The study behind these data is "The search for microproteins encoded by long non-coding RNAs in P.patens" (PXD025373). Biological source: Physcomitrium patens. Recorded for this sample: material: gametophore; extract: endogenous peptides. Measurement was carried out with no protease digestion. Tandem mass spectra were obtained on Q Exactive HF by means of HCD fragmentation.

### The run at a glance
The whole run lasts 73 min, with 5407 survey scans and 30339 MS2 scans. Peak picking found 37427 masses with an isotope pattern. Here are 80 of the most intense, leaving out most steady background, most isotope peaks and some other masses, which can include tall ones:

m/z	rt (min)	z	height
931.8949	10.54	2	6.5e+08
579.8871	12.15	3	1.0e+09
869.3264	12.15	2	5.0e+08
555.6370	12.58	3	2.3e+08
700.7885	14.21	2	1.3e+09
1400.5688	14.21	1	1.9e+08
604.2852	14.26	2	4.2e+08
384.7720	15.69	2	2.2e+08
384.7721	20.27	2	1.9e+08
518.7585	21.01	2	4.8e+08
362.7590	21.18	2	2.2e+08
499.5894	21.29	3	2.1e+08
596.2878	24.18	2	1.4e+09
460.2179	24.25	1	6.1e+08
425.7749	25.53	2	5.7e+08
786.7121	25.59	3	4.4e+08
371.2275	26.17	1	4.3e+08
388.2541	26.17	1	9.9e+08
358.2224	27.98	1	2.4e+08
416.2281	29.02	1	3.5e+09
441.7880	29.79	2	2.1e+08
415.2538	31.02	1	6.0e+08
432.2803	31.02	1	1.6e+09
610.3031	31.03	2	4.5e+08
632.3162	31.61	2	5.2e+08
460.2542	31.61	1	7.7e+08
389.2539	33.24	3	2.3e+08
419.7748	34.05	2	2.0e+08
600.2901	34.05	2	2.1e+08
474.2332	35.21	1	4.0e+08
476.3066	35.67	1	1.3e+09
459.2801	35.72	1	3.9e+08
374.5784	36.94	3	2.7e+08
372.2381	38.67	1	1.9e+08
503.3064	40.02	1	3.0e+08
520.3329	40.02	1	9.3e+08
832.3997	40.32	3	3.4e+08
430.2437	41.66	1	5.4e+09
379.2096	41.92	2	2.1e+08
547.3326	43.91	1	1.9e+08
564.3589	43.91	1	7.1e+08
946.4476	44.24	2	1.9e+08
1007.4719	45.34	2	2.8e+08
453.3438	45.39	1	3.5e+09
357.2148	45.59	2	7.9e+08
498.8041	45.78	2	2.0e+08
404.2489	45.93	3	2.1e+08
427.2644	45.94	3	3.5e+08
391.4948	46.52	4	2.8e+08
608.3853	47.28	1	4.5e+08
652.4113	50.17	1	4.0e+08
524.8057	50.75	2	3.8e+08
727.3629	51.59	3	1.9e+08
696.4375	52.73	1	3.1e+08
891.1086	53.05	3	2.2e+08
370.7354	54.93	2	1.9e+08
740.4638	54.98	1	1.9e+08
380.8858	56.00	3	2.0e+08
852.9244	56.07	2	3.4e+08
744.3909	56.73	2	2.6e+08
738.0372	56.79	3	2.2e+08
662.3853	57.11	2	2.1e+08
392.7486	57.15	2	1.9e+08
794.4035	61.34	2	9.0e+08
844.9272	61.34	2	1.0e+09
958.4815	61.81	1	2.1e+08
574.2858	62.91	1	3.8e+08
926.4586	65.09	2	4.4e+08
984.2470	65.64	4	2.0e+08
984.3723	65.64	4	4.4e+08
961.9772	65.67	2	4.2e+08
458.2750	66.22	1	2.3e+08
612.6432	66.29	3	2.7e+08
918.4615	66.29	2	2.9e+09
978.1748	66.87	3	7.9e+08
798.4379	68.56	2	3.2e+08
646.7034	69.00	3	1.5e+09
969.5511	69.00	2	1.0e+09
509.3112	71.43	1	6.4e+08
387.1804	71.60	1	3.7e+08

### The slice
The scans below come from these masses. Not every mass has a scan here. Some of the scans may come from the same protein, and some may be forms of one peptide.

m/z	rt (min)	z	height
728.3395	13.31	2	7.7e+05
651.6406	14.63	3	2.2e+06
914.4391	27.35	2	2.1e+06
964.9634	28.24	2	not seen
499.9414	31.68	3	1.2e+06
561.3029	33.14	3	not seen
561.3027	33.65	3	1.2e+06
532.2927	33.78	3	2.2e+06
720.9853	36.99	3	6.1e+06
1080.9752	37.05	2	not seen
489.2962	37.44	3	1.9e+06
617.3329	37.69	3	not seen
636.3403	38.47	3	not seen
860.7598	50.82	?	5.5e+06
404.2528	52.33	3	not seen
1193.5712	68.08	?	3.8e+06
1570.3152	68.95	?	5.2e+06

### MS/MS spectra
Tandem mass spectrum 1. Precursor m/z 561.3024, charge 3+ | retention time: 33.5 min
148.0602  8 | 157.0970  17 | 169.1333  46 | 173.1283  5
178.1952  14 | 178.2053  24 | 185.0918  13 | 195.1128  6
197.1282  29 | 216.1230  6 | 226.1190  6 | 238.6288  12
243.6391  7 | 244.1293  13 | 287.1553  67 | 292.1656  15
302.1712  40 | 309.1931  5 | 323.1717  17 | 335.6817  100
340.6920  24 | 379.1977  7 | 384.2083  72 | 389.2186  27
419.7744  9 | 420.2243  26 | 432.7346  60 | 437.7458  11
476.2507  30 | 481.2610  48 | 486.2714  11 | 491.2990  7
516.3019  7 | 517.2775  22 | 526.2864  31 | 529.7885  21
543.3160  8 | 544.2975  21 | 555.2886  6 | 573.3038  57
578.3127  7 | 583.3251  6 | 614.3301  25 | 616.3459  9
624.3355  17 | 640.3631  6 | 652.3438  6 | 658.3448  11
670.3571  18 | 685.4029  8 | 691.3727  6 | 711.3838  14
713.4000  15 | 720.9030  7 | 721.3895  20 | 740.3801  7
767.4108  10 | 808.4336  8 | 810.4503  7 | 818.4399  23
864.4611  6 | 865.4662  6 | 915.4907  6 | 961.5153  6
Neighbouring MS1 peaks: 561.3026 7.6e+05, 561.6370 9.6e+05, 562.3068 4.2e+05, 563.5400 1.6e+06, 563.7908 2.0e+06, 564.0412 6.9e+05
Matched peaks: 302.1712: y3+, 624.3355: y6+, 721.3895: y7+, 818.4399: y8+, 915.4907: y9+, 185.0918: b2+, 379.1977: b4+, 476.2507: b5+, 573.3038: b6+, 670.3571: b7+, 767.4108: b8+, 864.4611: b9+, 961.5153: b10+, 652.3438: b7-H2O+, 157.0970: a2+, 292.1656: internal PPP, 323.1717: internal PPQ, 389.2186: internal PPPP, 420.2243: internal PPPQ, 486.2714: internal PPPPP, 517.2775: internal PPPPQ, 583.3251: internal PPPPPP, 614.3301: internal PPPPPQ, 616.3459: internal PPPQPV, 865.4662: b9+ M+1
Proposed sequence: SPPPPPPPPPPPPQPVS
Est. probability: 0.85
Competing matches: PSPPPPPPPPPPPQPVS, 0.15
These differ by one swap of neighbours.
Source protein: RING-type domain-containing protein (LOC112275122, A0A7I4CAZ9)

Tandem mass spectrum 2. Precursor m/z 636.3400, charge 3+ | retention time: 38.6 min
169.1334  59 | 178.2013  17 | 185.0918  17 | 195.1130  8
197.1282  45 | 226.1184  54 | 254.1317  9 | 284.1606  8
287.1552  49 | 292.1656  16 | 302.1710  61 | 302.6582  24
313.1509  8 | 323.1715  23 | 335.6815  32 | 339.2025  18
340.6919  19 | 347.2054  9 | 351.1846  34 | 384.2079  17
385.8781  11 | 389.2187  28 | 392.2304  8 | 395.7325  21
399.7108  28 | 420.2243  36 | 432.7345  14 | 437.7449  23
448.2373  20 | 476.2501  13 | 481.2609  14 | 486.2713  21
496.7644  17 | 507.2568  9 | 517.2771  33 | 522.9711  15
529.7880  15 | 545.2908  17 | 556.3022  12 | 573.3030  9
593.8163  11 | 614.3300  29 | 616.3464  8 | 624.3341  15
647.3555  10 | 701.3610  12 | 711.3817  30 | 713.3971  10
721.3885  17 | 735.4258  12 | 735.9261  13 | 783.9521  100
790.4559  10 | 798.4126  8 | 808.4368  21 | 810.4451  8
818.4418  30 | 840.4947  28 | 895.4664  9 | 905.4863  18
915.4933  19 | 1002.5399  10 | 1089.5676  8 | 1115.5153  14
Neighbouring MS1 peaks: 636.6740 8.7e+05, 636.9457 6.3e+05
Against scan 1, the neutral mass is about 225.11 Da heavier. Recurring here: that scan's y3+, y6+, y7+, y8+ and y9+. Moved by the same mass: that scan's b5+ to 701.3610 (b8+ here), b6+ to 798.4126 (b9+ here), b7+ to 895.4664 (b10+ here), b9+ to 1089.5676 (b12+ here).
Matched peaks: 302.1710: y3+, 624.3341: y6+, 721.3885: y7+, 818.4418: y8+, 915.4933: y9+, 226.1184: b3+, 313.1509: b4+, 507.2568: b6+, 701.3610: b8+, 798.4126: b9+, 895.4664: b10+, 1089.5676: b12+, 284.1606: y3-H2O+
Proposed sequence: GAPSPPPPPPPPPPPPQPVS
Est. probability: 0.99
Source protein: RING-type domain-containing protein (LOC112275122, A0A7I4CAZ9)

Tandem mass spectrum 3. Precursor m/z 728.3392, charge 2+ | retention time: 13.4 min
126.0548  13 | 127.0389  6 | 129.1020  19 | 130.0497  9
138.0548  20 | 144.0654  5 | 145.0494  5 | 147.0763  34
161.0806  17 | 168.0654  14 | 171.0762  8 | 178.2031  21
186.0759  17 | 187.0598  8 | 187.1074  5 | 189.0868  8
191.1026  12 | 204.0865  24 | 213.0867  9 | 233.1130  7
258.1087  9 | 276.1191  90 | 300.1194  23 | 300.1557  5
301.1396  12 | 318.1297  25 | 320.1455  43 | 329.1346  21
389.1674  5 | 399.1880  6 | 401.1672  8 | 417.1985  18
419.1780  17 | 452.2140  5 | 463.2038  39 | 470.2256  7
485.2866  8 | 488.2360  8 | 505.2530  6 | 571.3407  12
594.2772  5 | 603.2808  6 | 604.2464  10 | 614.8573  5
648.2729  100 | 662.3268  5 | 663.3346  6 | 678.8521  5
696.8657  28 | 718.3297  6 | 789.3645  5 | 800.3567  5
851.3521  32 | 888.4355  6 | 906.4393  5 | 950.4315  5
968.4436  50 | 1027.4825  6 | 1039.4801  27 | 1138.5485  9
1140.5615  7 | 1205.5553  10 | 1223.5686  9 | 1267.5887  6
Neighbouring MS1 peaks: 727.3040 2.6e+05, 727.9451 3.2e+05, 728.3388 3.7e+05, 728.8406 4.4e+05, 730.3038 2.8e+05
Matched peaks: 233.1130: y2+, 320.1455: y3+, 800.3567: y8+, 968.4436: y10+, 1039.4801: y11+, 1138.5485: y12+, 1267.5887: y13+, 189.0868: b2+, 318.1297: b3+, 417.1985: b4+, 488.2360: b5+, 1223.5686: b13+, 389.1674: y4-H2O+, 950.4315: y10-H2O+, 171.0762: b2-H2O+, 300.1194: b3-H2O+, 399.1880: b4-H2O+, 470.2256: b5-H2O+, 1205.5553: b13-H2O+, 603.2808: b13-H2O++, 300.1557: internal EVA, 505.2530: internal PAHQA
Proposed sequence: STEVAPAHQAGSSVD
Est. probability: 0.99
Source protein: Bet v I/Major latex protein domain-containing protein (LOC112288361, A9RIG6)

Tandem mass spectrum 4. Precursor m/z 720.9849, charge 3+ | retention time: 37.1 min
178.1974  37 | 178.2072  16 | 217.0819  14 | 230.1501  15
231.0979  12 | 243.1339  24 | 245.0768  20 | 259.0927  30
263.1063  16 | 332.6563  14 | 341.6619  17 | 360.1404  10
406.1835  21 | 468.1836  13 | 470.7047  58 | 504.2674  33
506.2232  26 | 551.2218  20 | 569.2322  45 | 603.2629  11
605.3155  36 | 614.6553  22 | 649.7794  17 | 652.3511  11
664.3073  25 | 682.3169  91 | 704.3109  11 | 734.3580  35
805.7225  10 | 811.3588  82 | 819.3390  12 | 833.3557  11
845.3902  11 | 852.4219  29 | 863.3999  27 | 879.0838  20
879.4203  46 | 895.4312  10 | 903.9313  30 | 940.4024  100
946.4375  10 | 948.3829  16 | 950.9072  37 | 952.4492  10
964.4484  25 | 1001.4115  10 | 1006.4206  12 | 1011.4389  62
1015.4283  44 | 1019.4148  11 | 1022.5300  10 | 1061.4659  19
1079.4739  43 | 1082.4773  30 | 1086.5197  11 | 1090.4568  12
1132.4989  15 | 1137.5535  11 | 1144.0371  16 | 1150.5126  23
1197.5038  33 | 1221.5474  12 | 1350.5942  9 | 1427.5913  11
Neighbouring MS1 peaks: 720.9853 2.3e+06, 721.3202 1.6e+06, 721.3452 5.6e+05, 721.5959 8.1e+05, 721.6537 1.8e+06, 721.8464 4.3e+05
Matched peaks: 504.2674: y4+, 605.3155: y5+, 734.3580: y6+, 863.3999: y7+, 964.4484: y8+, 1079.4739: y9+, 1150.5126: y10+, 1221.5474: y11+, 1350.5942: y12+, 468.1836: b4+, 569.2322: b5+, 682.3169: b6+, 341.6619: b6++, 811.3588: b7+, 406.1835: b7++, 940.4024: b8+, 470.7047: b8++, 1011.4389: b9+, 506.2232: b9++, 1082.4773: b10+, 1197.5038: b11+, 649.7794: b12++, 1427.5913: b13+, 950.9072: b17++, 1015.4283: b18++, 243.1339: y2-H2O+, 845.3902: y7-H2O+, 946.4375: y8-H2O+, 1061.4659: y9-H2O+, 1132.4989: y10-H2O+, 551.2218: b5-H2O+, 664.3073: b6-H2O+, 332.6563: b6-H2O++, 1006.4206: b18-H2O++, 217.0819: internal DT, 230.1501: internal TK, 231.0979: internal TE, 245.0768: internal DE, 259.0927: internal EE, 360.1404: internal TEE
Proposed sequence: HSDQTLEEAADTEETKDEL
Est. probability: 0.99
Source protein: Protein disulfide-isomerase (LOC112288618, Q8LSK4)

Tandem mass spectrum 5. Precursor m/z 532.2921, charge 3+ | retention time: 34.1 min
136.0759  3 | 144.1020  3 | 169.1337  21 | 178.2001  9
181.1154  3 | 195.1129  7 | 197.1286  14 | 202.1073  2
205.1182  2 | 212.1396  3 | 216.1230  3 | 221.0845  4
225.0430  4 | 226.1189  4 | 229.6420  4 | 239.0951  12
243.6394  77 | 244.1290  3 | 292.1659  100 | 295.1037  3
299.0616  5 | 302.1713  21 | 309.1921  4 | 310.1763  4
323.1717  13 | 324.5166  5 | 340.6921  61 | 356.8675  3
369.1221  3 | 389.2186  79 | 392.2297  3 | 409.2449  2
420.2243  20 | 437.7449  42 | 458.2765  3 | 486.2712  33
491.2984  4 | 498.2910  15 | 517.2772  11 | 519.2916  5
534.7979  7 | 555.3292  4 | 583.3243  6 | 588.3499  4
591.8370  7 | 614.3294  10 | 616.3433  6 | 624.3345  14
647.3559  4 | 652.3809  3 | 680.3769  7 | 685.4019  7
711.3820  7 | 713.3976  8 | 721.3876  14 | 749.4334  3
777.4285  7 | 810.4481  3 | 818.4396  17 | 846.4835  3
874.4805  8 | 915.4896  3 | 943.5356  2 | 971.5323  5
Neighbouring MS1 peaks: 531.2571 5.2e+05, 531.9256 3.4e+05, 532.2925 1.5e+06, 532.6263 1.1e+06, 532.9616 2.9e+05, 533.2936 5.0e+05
Against scan 1, the neutral mass is about 87.03 Da lighter. Recurring here: scan 1's y3+, y6+, y7+, y8+ and y9+. Moved by the same mass: that scan's b4+ to 292.1659 (b3+ here), b5+ to 389.2186 (b4+ here), b6+ to 486.2712 (b5+ here), b7+ to 583.3243 (b6+ here), b8+ to 680.3769 (b7+ here).
Matched peaks: 205.1182: y2+, 302.1713: y3+, 624.3345: y6+, 721.3876: y7+, 818.4396: y8+, 915.4896: y9+, 195.1129: b2+, 292.1659: b3+, 389.2186: b4+, 486.2712: b5+, 583.3243: b6+, 680.3769: b7+, 777.4285: b8+, 874.4805: b9+, 971.5323: b10+, 458.2765: a5+, 555.3292: a6+, 652.3809: a7+, 749.4334: a8+, 846.4835: a9+, 943.5356: a10+, 169.1337: internal PV-CO, 197.1286: internal PV, 226.1189: internal PQ, 323.1717: internal PPQ, 420.2243: internal PPPQ, 517.2772: internal PPPPQ, 519.2916: internal PPQPV, 614.3294: internal PPPPPQ, 616.3433: internal PPPQPV
Proposed sequence: PPPPPPPPPPPPQPVS
Est. probability: 0.99
Source protein: RING-type domain-containing protein (LOC112275122, A0A7I4CAZ9)

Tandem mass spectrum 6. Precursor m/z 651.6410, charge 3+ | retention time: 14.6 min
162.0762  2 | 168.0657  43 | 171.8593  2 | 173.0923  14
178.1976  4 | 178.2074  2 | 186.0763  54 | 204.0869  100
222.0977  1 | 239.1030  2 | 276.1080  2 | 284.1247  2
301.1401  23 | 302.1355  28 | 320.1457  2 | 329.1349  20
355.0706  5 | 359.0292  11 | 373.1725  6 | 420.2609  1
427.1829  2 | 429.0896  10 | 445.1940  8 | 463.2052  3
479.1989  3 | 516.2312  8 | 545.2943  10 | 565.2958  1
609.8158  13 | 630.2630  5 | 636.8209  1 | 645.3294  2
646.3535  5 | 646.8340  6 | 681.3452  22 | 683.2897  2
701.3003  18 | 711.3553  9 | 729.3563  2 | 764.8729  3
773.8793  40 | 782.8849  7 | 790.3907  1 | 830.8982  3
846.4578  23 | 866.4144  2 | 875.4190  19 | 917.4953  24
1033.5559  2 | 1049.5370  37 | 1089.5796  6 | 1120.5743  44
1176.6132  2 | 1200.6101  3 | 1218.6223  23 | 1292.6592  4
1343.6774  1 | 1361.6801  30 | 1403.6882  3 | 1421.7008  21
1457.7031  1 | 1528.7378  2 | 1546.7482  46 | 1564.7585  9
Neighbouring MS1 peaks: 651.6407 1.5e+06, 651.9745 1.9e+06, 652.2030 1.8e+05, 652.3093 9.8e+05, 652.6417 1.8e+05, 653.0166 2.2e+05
Matched peaks: none
Proposed sequence: unidentified

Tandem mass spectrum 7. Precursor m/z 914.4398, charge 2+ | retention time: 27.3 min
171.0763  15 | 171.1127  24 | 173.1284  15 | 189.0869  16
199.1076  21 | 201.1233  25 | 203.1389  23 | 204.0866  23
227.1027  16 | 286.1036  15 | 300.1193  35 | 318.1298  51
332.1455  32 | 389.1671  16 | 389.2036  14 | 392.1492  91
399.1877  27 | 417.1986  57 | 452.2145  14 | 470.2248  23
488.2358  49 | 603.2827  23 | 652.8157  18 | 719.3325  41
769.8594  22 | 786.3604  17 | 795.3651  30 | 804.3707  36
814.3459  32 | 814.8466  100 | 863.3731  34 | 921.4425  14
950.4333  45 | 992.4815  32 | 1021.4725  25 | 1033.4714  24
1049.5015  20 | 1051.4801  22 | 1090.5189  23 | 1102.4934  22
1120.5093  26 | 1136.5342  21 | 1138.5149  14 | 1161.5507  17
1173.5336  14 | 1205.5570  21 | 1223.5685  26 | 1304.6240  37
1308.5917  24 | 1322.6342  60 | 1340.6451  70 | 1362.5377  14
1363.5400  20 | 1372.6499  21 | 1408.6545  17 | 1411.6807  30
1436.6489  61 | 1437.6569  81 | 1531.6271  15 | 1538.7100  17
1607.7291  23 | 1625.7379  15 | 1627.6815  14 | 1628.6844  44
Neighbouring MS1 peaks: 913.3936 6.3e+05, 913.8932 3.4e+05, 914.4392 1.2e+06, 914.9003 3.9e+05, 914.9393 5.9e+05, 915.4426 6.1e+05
Compared with scan 3, this peptide measures about 372.20 Da heavier. The peaks in common include that scan's b2+, b3+, b4+, b5+ and b13+. Shifted by that mass: that scan's y10+ to 1340.6451 (y14+ here), y11+ to 1411.6807 (y15+ here).
Matched peaks: 203.1389: y2+, 1340.6451: y14+, 1411.6807: y15+, 189.0869: b2+, 318.1298: b3+, 417.1986: b4+, 488.2358: b5+, 921.4425: b9+, 992.4815: b10+, 1049.5015: b11+, 1136.5342: b12+, 1223.5685: b13+, 1322.6342: b14+, 1437.6569: b15+, 719.3325: b15++, 1538.7100: b16+, 769.8594: b16++, 1625.7379: b17+, 171.0763: b2-H2O+, 300.1193: b3-H2O+, 399.1877: b4-H2O+, 470.2248: b5-H2O+, 1205.5570: b13-H2O+, 603.2827: b13-H2O++, 1304.6240: b14-H2O+, 652.8157: b14-H2O++, 1607.7291: b17-H2O+, 804.3707: b17-H2O++, 389.2036: a4+, 171.1127: internal VA, 173.1284: internal SL-CO, 201.1233: internal SL, 389.1671: internal SSVD
Proposed sequence: STEVAPAHQAGSSVDTSLA
Est. probability: 0.99
Source protein: Bet v I/Major latex protein domain-containing protein (LOC112288361, A9RIG6)

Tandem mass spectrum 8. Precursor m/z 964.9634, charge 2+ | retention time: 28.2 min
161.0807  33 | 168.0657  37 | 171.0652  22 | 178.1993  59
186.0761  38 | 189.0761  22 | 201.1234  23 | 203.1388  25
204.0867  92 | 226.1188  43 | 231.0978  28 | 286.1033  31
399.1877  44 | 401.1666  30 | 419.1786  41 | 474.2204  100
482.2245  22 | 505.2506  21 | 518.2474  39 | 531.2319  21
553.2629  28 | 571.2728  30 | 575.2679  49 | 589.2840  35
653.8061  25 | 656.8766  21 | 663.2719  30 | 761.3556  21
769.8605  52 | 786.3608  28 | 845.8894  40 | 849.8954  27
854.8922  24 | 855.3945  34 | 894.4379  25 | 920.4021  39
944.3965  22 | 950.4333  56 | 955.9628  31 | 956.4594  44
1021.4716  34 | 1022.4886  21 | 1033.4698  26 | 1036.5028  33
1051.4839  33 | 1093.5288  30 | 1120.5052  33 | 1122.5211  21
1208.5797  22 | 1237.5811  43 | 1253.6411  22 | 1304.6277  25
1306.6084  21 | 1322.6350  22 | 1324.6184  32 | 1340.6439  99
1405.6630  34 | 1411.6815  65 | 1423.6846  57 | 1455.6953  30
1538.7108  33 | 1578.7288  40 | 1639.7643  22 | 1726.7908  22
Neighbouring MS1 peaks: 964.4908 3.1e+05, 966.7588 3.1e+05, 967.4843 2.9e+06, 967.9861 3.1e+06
Relative to scan 7, the neutral mass is about 101.05 Da heavier. The peaks in common include that scan's y2+, y14+ and y15+. Shifted by that mass: that scan's b3+ to 419.1786 (b4+ here), b4+ to 518.2474 (b5+ here), b5+ to 589.2840 (b6+ here), b9+ to 1022.4886 (b10+ here), b10+ to 1093.5288 (b11+ here).
Matched peaks: 203.1388: y2+, 1340.6439: y14+, 1411.6815: y15+, 419.1786: b4+, 518.2474: b5+, 589.2840: b6+, 894.4379: b9+, 1022.4886: b10+, 1093.5288: b11+, 1237.5811: b13+, 1324.6184: b14+, 1423.6846: b15+, 1538.7108: b16+, 769.8605: b16++, 1639.7643: b17+, 1726.7908: b18+, 1322.6350: y14-H2O+, 401.1666: b4-H2O+, 571.2728: b6-H2O+, 1306.6084: b14-H2O+, 653.8061: b14-H2O++, 1405.6630: b15-H2O+, 854.8922: b18-H2O++, 855.3945: b18-NH3++, 955.9628: precursor-H2O++, 956.4594: precursor-NH3++, 201.1234: internal SL, 231.0978: internal TE, 505.2506: internal PAHQA
Proposed sequence: TSTEVAPAHQAGSSVDTSLA
Est. probability: 0.99
Source protein: Bet v I/Major latex protein domain-containing protein (LOC112288361, A9RIG6)

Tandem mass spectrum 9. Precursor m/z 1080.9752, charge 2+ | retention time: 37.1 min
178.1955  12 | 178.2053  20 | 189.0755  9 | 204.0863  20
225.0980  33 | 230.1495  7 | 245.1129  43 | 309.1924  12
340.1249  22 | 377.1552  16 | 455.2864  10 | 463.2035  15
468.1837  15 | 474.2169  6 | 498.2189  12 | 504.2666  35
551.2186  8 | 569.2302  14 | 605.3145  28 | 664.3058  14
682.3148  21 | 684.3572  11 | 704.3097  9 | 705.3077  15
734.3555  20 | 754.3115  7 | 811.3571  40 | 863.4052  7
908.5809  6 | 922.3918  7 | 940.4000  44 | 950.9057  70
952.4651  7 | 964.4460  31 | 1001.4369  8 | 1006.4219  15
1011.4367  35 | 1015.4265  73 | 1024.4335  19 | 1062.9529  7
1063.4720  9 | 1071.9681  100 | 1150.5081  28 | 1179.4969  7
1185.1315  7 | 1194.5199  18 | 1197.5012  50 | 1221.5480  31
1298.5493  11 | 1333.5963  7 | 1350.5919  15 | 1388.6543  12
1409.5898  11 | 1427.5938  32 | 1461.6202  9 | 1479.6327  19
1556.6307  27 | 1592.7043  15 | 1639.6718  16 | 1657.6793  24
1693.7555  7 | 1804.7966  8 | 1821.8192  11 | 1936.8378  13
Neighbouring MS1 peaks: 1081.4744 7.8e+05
Same neutral mass as scan 4, at another charge and at about the same time. Shared peaks include that scan's y4+, y5+, y6+, y7+, y8+, y10+, y11+ and y12+.
Matched peaks: 504.2666: y4+, 605.3145: y5+, 734.3555: y6+, 863.4052: y7+, 964.4460: y8+, 1150.5081: y10+, 1221.5480: y11+, 1350.5919: y12+, 1479.6327: y13+, 1592.7043: y14+, 1693.7555: y15+, 1821.8192: y16+, 1936.8378: y17+, 225.0980: b2+, 340.1249: b3+, 468.1837: b4+, 569.2302: b5+, 682.3148: b6+, 811.3571: b7+, 940.4000: b8+, 1011.4367: b9+, 1197.5012: b11+, 1298.5493: b12+, 1427.5938: b13+, 1556.6307: b14+, 1657.6793: b15+, 950.9057: b17++, 1015.4265: b18++, 1461.6202: y13-H2O+, 1804.7966: y16-NH3+, 551.2186: b5-H2O+, 664.3058: b6-H2O+, 922.3918: b8-H2O+, 1179.4969: b11-H2O+, 1409.5898: b13-H2O+, 1639.6718: b15-H2O+, 1006.4219: b18-H2O++, 1071.9681: precursor-H2O++, 230.1495: internal TK, 474.2169: internal ETKD
Proposed sequence: HSDQTLEEAADTEETKDEL
Est. probability: 0.99
Source protein: Protein disulfide-isomerase (LOC112288618, Q8LSK4)

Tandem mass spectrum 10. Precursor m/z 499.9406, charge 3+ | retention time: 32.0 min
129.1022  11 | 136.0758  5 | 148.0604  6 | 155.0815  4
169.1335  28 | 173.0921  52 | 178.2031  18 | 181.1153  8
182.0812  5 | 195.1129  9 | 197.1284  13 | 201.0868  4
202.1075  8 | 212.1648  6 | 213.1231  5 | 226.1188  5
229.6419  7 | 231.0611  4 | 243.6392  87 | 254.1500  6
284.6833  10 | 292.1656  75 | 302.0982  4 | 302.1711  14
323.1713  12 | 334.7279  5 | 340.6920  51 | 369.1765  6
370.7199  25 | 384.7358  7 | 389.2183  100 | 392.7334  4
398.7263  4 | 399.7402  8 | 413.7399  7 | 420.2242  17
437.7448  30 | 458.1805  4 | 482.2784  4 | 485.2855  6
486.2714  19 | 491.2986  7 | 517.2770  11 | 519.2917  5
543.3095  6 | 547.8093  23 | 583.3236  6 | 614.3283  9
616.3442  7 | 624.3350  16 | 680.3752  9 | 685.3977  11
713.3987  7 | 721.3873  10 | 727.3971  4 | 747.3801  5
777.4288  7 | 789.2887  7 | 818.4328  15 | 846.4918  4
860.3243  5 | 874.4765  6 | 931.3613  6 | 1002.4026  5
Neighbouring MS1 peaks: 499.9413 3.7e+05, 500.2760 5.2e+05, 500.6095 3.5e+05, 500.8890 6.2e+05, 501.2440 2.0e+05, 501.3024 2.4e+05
Relative to scan 5, the neutral mass is about 97.05 Da lighter. Recurring here: that scan's b6+, b7+, b8+, b9+, y3+, y6+, y7+ and y8+.
Matched peaks: 302.1711: y3+, 624.3350: y6+, 721.3873: y7+, 818.4328: y8+, 195.1129: b2+, 292.1656: b3+, 389.2183: b4+, 486.2714: b5+, 583.3236: b6+, 680.3752: b7+, 777.4288: b8+, 874.4765: b9+, 846.4918: a9+, 323.1713: internal PPQ, 420.2242: internal PPPQ, 517.2770: internal PPPPQ, 519.2917: internal PPQPV, 614.3283: internal PPPPPQ, 616.3442: internal PPPQPV
Proposed sequence: PPPPPPPPPPPQPVS
Est. probability: 0.99
Source protein: RING-type domain-containing protein (LOC112275122, A0A7I4CAZ9)
Probably co-isolated: DDAETDAAAAAEPVPG/3 at m/z 500.55, with 173.0921: y2+, 231.0611: b2+, 302.0982: b3+, 789.2887: b8+, 860.3243: b9+, 931.3613: b10+, 1002.4026: b11+

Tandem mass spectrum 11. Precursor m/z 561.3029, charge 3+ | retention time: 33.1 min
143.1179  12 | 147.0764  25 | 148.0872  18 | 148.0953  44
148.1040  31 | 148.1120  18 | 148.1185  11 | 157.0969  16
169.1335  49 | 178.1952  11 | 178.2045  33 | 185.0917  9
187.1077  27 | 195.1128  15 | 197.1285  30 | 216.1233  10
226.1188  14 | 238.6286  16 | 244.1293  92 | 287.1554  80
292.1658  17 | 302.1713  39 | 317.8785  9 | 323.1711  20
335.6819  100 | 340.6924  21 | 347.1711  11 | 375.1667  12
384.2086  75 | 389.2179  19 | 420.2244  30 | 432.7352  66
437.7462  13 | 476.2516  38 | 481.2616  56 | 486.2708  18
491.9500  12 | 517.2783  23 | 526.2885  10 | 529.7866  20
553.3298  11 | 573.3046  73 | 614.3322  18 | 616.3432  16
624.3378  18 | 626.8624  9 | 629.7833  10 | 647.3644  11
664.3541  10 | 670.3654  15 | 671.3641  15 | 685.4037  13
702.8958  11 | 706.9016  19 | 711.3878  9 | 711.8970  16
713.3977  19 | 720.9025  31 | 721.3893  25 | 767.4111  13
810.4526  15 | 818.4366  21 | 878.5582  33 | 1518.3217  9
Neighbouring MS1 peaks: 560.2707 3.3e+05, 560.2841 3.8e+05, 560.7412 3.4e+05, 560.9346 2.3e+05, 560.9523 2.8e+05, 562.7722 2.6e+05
Same precursor as scan 1 and at about the same time. The peaks in common include scan 1's b5+, b6+, b7+, b8+, y3+, y6+, y7+ and y8+.
Matched peaks: 302.1713: y3+, 624.3378: y6+, 721.3893: y7+, 818.4366: y8+, 185.0917: b2+, 476.2516: b5+, 573.3046: b6+, 670.3654: b7+, 767.4111: b8+, 187.1077: y2-H2O+, 157.0969: a2+
Proposed sequence: SPPPPPPPPPPPPQPVS
Est. probability: 0.95
Source protein: RING-type domain-containing protein (LOC112275122, A0A7I4CAZ9)

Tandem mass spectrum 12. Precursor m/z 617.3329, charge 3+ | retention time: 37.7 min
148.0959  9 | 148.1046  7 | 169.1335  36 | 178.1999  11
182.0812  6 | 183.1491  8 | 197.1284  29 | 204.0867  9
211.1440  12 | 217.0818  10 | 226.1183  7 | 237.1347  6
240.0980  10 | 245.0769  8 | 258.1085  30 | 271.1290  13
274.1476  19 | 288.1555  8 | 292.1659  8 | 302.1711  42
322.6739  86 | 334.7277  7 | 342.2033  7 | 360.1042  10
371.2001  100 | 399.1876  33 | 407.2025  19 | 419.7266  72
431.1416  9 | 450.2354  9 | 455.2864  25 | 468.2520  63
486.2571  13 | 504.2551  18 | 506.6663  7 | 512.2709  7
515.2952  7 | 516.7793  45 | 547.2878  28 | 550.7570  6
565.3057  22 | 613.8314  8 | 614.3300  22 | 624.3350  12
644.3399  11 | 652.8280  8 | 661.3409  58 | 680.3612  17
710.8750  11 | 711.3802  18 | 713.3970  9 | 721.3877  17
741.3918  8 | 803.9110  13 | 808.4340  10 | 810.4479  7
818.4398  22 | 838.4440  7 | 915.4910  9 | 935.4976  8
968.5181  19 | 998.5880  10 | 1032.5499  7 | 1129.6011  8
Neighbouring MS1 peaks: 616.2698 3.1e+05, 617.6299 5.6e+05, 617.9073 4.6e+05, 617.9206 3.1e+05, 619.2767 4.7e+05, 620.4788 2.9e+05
Relative to scan 2, this peptide measures about 57.02 Da lighter. The peaks in common include that scan's y3+, y6+, y7+, y8+ and y9+. Shifted by that mass: that scan's b6+ to 450.2354 (b5+ here), b8+ to 644.3399 (b7+ here), b9+ to 741.3918 (b8+ here), b10+ to 838.4440 (b9+ here), b12+ to 1032.5499 (b11+ here).
Matched peaks: 302.1711: y3+, 624.3350: y6+, 721.3877: y7+, 818.4398: y8+, 915.4910: y9+, 450.2354: b5+, 547.2878: b6+, 644.3399: b7+, 741.3918: b8+, 838.4440: b9+, 935.4976: b10+, 1032.5499: b11+, 1129.6011: b12+, 713.3970: a8+, 810.4479: a9+
Proposed sequence: APSPPPPPPPPPPPPQPVS
Est. probability: 0.95
Competing matches: PASPPPPPPPPPPPPQPVS, 0.05
These differ by one swap of neighbours.
Source protein: RING-type domain-containing protein (LOC112275122, A0A7I4CAZ9)

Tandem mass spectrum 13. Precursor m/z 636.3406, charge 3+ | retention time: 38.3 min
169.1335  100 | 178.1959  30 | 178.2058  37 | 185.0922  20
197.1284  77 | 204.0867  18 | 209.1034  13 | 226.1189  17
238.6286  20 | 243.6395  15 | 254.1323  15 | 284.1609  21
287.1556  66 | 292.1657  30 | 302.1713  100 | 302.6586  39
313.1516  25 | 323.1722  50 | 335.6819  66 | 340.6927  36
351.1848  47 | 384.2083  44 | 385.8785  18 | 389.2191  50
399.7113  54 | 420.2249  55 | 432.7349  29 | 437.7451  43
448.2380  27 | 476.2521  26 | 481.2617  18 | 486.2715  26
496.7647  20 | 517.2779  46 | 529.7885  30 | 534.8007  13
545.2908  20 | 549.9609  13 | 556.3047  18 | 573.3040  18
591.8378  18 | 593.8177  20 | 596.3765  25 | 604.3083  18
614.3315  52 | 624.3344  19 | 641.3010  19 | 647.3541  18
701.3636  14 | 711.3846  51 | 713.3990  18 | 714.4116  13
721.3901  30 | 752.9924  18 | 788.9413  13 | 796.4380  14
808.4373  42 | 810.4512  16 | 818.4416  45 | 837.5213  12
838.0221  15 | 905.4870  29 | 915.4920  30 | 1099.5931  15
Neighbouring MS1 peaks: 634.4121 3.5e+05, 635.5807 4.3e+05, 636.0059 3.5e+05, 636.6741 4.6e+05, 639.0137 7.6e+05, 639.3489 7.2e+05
The same precursor as scan 2 and at about the same time. Shared peaks include that scan's b3+, b4+, b8+, y3+, y6+, y7+, y8+ and y9+.
Matched peaks: 302.1713: y3+, 624.3344: y6+, 721.3901: y7+, 818.4416: y8+, 915.4920: y9+, 226.1189: b3+, 313.1516: b4+, 604.3083: b7+, 701.3636: b8+, 284.1609: y3-H2O+
Proposed sequence: GAPSPPPPPPPPPPPPQPVS
Est. probability: 0.90
Source protein: RING-type domain-containing protein (LOC112275122, A0A7I4CAZ9)

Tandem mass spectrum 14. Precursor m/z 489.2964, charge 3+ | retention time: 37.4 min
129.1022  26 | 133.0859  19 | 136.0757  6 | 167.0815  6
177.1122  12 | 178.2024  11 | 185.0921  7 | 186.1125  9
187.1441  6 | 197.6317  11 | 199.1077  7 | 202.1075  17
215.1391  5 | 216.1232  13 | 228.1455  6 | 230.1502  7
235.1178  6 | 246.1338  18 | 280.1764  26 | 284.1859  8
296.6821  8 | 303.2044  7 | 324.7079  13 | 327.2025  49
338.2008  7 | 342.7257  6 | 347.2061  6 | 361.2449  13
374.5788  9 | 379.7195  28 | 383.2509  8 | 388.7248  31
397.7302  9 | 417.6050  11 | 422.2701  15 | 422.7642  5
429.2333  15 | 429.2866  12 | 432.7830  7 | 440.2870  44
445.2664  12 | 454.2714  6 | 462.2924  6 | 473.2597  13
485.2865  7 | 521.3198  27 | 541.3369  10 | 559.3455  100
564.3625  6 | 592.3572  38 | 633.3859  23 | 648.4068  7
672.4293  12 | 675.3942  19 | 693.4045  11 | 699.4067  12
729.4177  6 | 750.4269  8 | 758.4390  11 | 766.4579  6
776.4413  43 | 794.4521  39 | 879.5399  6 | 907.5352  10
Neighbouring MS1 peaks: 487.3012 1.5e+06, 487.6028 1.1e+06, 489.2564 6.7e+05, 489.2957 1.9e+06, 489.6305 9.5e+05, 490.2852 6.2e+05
Matched peaks: 361.2449: y3+, 462.2924: y4+, 559.3455: y5+, 280.1764: y5++, 672.4293: y6+, 228.1455: b2+, 521.3198: b5+, 592.3572: b6+, 296.6821: b6++, 693.4045: b7+, 347.2061: b7++, 794.4521: b8+, 397.7302: b8++, 907.5352: b9+, 454.2714: b9++, 215.1391: y2-H2O+, 445.2664: y4-NH3+, 541.3369: y5-H2O+, 675.3942: b7-H2O+, 338.2008: b7-H2O++, 776.4413: b8-H2O+, 388.7248: b8-H2O++, 564.3625: a6+, 766.4579: a8+, 879.5399: a9+, 199.1077: internal PT, 230.1502: internal TK, 327.2025: internal PTK, 440.2870: internal LPTK
Proposed sequence: ARPPVATTLPTKLT
Est. probability: 0.99
Source protein: ATP synthase F1 complex delta/epsilon subunit N-terminal domain-containing protein (LOC112277994, A9RFQ0)

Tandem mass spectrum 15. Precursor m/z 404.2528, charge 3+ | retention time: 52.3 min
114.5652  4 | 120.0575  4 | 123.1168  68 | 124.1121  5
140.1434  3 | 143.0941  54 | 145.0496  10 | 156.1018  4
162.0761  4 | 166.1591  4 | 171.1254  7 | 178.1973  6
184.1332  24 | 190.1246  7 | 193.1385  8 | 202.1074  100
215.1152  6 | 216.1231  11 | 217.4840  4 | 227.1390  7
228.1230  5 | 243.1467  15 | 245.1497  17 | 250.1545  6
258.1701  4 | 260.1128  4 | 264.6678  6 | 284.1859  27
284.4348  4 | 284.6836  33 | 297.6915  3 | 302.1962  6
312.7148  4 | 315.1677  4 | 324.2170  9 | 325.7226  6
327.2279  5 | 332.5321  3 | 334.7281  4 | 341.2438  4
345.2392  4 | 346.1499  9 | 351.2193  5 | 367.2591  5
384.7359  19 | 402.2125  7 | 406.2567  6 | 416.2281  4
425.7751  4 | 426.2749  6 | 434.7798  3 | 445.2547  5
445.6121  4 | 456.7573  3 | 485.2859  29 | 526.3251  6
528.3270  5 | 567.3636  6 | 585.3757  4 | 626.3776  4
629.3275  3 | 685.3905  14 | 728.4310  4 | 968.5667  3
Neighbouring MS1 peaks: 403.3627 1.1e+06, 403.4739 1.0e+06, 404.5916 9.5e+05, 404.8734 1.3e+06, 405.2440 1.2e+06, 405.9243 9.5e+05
Matched peaks: none
Proposed sequence: no reliable match

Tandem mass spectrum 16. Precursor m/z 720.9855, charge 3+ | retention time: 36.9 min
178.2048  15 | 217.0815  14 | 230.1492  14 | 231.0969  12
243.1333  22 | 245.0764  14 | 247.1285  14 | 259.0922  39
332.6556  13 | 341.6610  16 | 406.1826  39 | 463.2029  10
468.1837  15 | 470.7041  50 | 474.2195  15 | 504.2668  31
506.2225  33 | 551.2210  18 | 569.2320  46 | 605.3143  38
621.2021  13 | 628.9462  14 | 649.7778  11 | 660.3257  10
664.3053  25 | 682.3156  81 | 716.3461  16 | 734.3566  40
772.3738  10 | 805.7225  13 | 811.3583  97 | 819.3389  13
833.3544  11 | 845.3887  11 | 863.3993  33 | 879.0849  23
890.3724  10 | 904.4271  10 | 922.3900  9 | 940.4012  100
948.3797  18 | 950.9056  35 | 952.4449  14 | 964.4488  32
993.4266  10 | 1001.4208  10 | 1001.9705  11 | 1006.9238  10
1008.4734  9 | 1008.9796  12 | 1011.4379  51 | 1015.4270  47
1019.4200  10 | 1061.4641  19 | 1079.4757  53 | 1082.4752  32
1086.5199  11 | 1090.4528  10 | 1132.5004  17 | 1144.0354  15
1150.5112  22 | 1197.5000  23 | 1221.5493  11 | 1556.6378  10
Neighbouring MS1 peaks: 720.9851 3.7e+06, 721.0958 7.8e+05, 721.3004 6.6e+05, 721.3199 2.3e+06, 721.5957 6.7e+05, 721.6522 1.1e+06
Same neutral mass as scan 9, at another charge and at about the same time. The peaks in common include that scan's b18++, y4+, y5+, y6+, y7+, y8+, y10+ and y11+.
Matched peaks: 504.2668: y4+, 605.3143: y5+, 734.3566: y6+, 863.3993: y7+, 964.4488: y8+, 1079.4757: y9+, 1150.5112: y10+, 1221.5493: y11+, 468.1837: b4+, 569.2320: b5+, 682.3156: b6+, 341.6610: b6++, 811.3583: b7+, 406.1826: b7++, 940.4012: b8+, 470.7041: b8++, 1011.4379: b9+, 506.2225: b9++, 1082.4752: b10+, 1197.5000: b11+, 649.7778: b12++, 1556.6378: b14+, 950.9056: b17++, 1015.4270: b18++, 243.1333: y2-H2O+, 716.3461: y6-H2O+, 845.3887: y7-H2O+, 1061.4641: y9-H2O+, 1132.5004: y10-H2O+, 551.2210: b5-H2O+, 664.3053: b6-H2O+, 332.6556: b6-H2O++, 922.3900: b8-H2O+, 993.4266: b9-H2O+, 217.0815: internal DT, 230.1492: internal TK, 231.0969: internal TE, 245.0764: internal DE, 259.0922: internal EE, 474.2195: internal ETKD
Proposed sequence: HSDQTLEEAADTEETKDEL
Est. probability: 0.99
Source protein: Protein disulfide-isomerase (LOC112288618, Q8LSK4)

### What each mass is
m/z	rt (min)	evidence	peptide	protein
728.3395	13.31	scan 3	STEVAPAHQAGSSVD	Bet v I/Major latex protein domain-containing protein (A9RIG6)
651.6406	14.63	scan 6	unassigned	-
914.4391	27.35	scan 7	STEVAPAHQAGSSVDTSLA	Bet v I/Major latex protein domain-containing protein (A9RIG6)
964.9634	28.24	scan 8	TSTEVAPAHQAGSSVDTSLA	Bet v I/Major latex protein domain-containing protein (A9RIG6)
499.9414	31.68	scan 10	PPPPPPPPPPPQPVS	RING-type domain-containing protein (A0A7I4CAZ9)
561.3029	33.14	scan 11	SPPPPPPPPPPPPQPVS	RING-type domain-containing protein (A0A7I4CAZ9)
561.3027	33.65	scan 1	SPPPPPPPPPPPPQPVS	RING-type domain-containing protein (A0A7I4CAZ9)
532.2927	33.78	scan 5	PPPPPPPPPPPPQPVS	RING-type domain-containing protein (A0A7I4CAZ9)
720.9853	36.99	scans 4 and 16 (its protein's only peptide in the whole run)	HSDQTLEEAADTEETKDEL	Protein disulfide-isomerase (Q8LSK4) (rests on one peptide)
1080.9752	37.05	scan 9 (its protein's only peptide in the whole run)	HSDQTLEEAADTEETKDEL	Protein disulfide-isomerase (Q8LSK4) (rests on one peptide)
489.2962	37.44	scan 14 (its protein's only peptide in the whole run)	ARPPVATTLPTKLT	ATP synthase F1 complex delta/epsilon subunit N-terminal domain-containing protein (A9RFQ0) (rests on one peptide)
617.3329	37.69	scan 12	APSPPPPPPPPPPPPQPVS	RING-type domain-containing protein (A0A7I4CAZ9)
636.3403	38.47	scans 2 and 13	GAPSPPPPPPPPPPPPQPVS	RING-type domain-containing protein (A0A7I4CAZ9)
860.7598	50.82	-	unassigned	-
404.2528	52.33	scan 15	unassigned	-
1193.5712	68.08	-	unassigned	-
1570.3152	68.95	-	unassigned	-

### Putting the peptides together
- Scans 1, 2, 5, 10, 11, 12 and 13: 5 peptides of RING-type domain-containing protein (LOC112275122, A0A7I4CAZ9). These scans cover residues 694-713 of its 859 residues.
- Scans 3, 7 and 8: 3 peptides of Bet v I/Major latex protein domain-containing protein (LOC112288361, A9RIG6). These scans cover residues 14-33 of its 337 residues.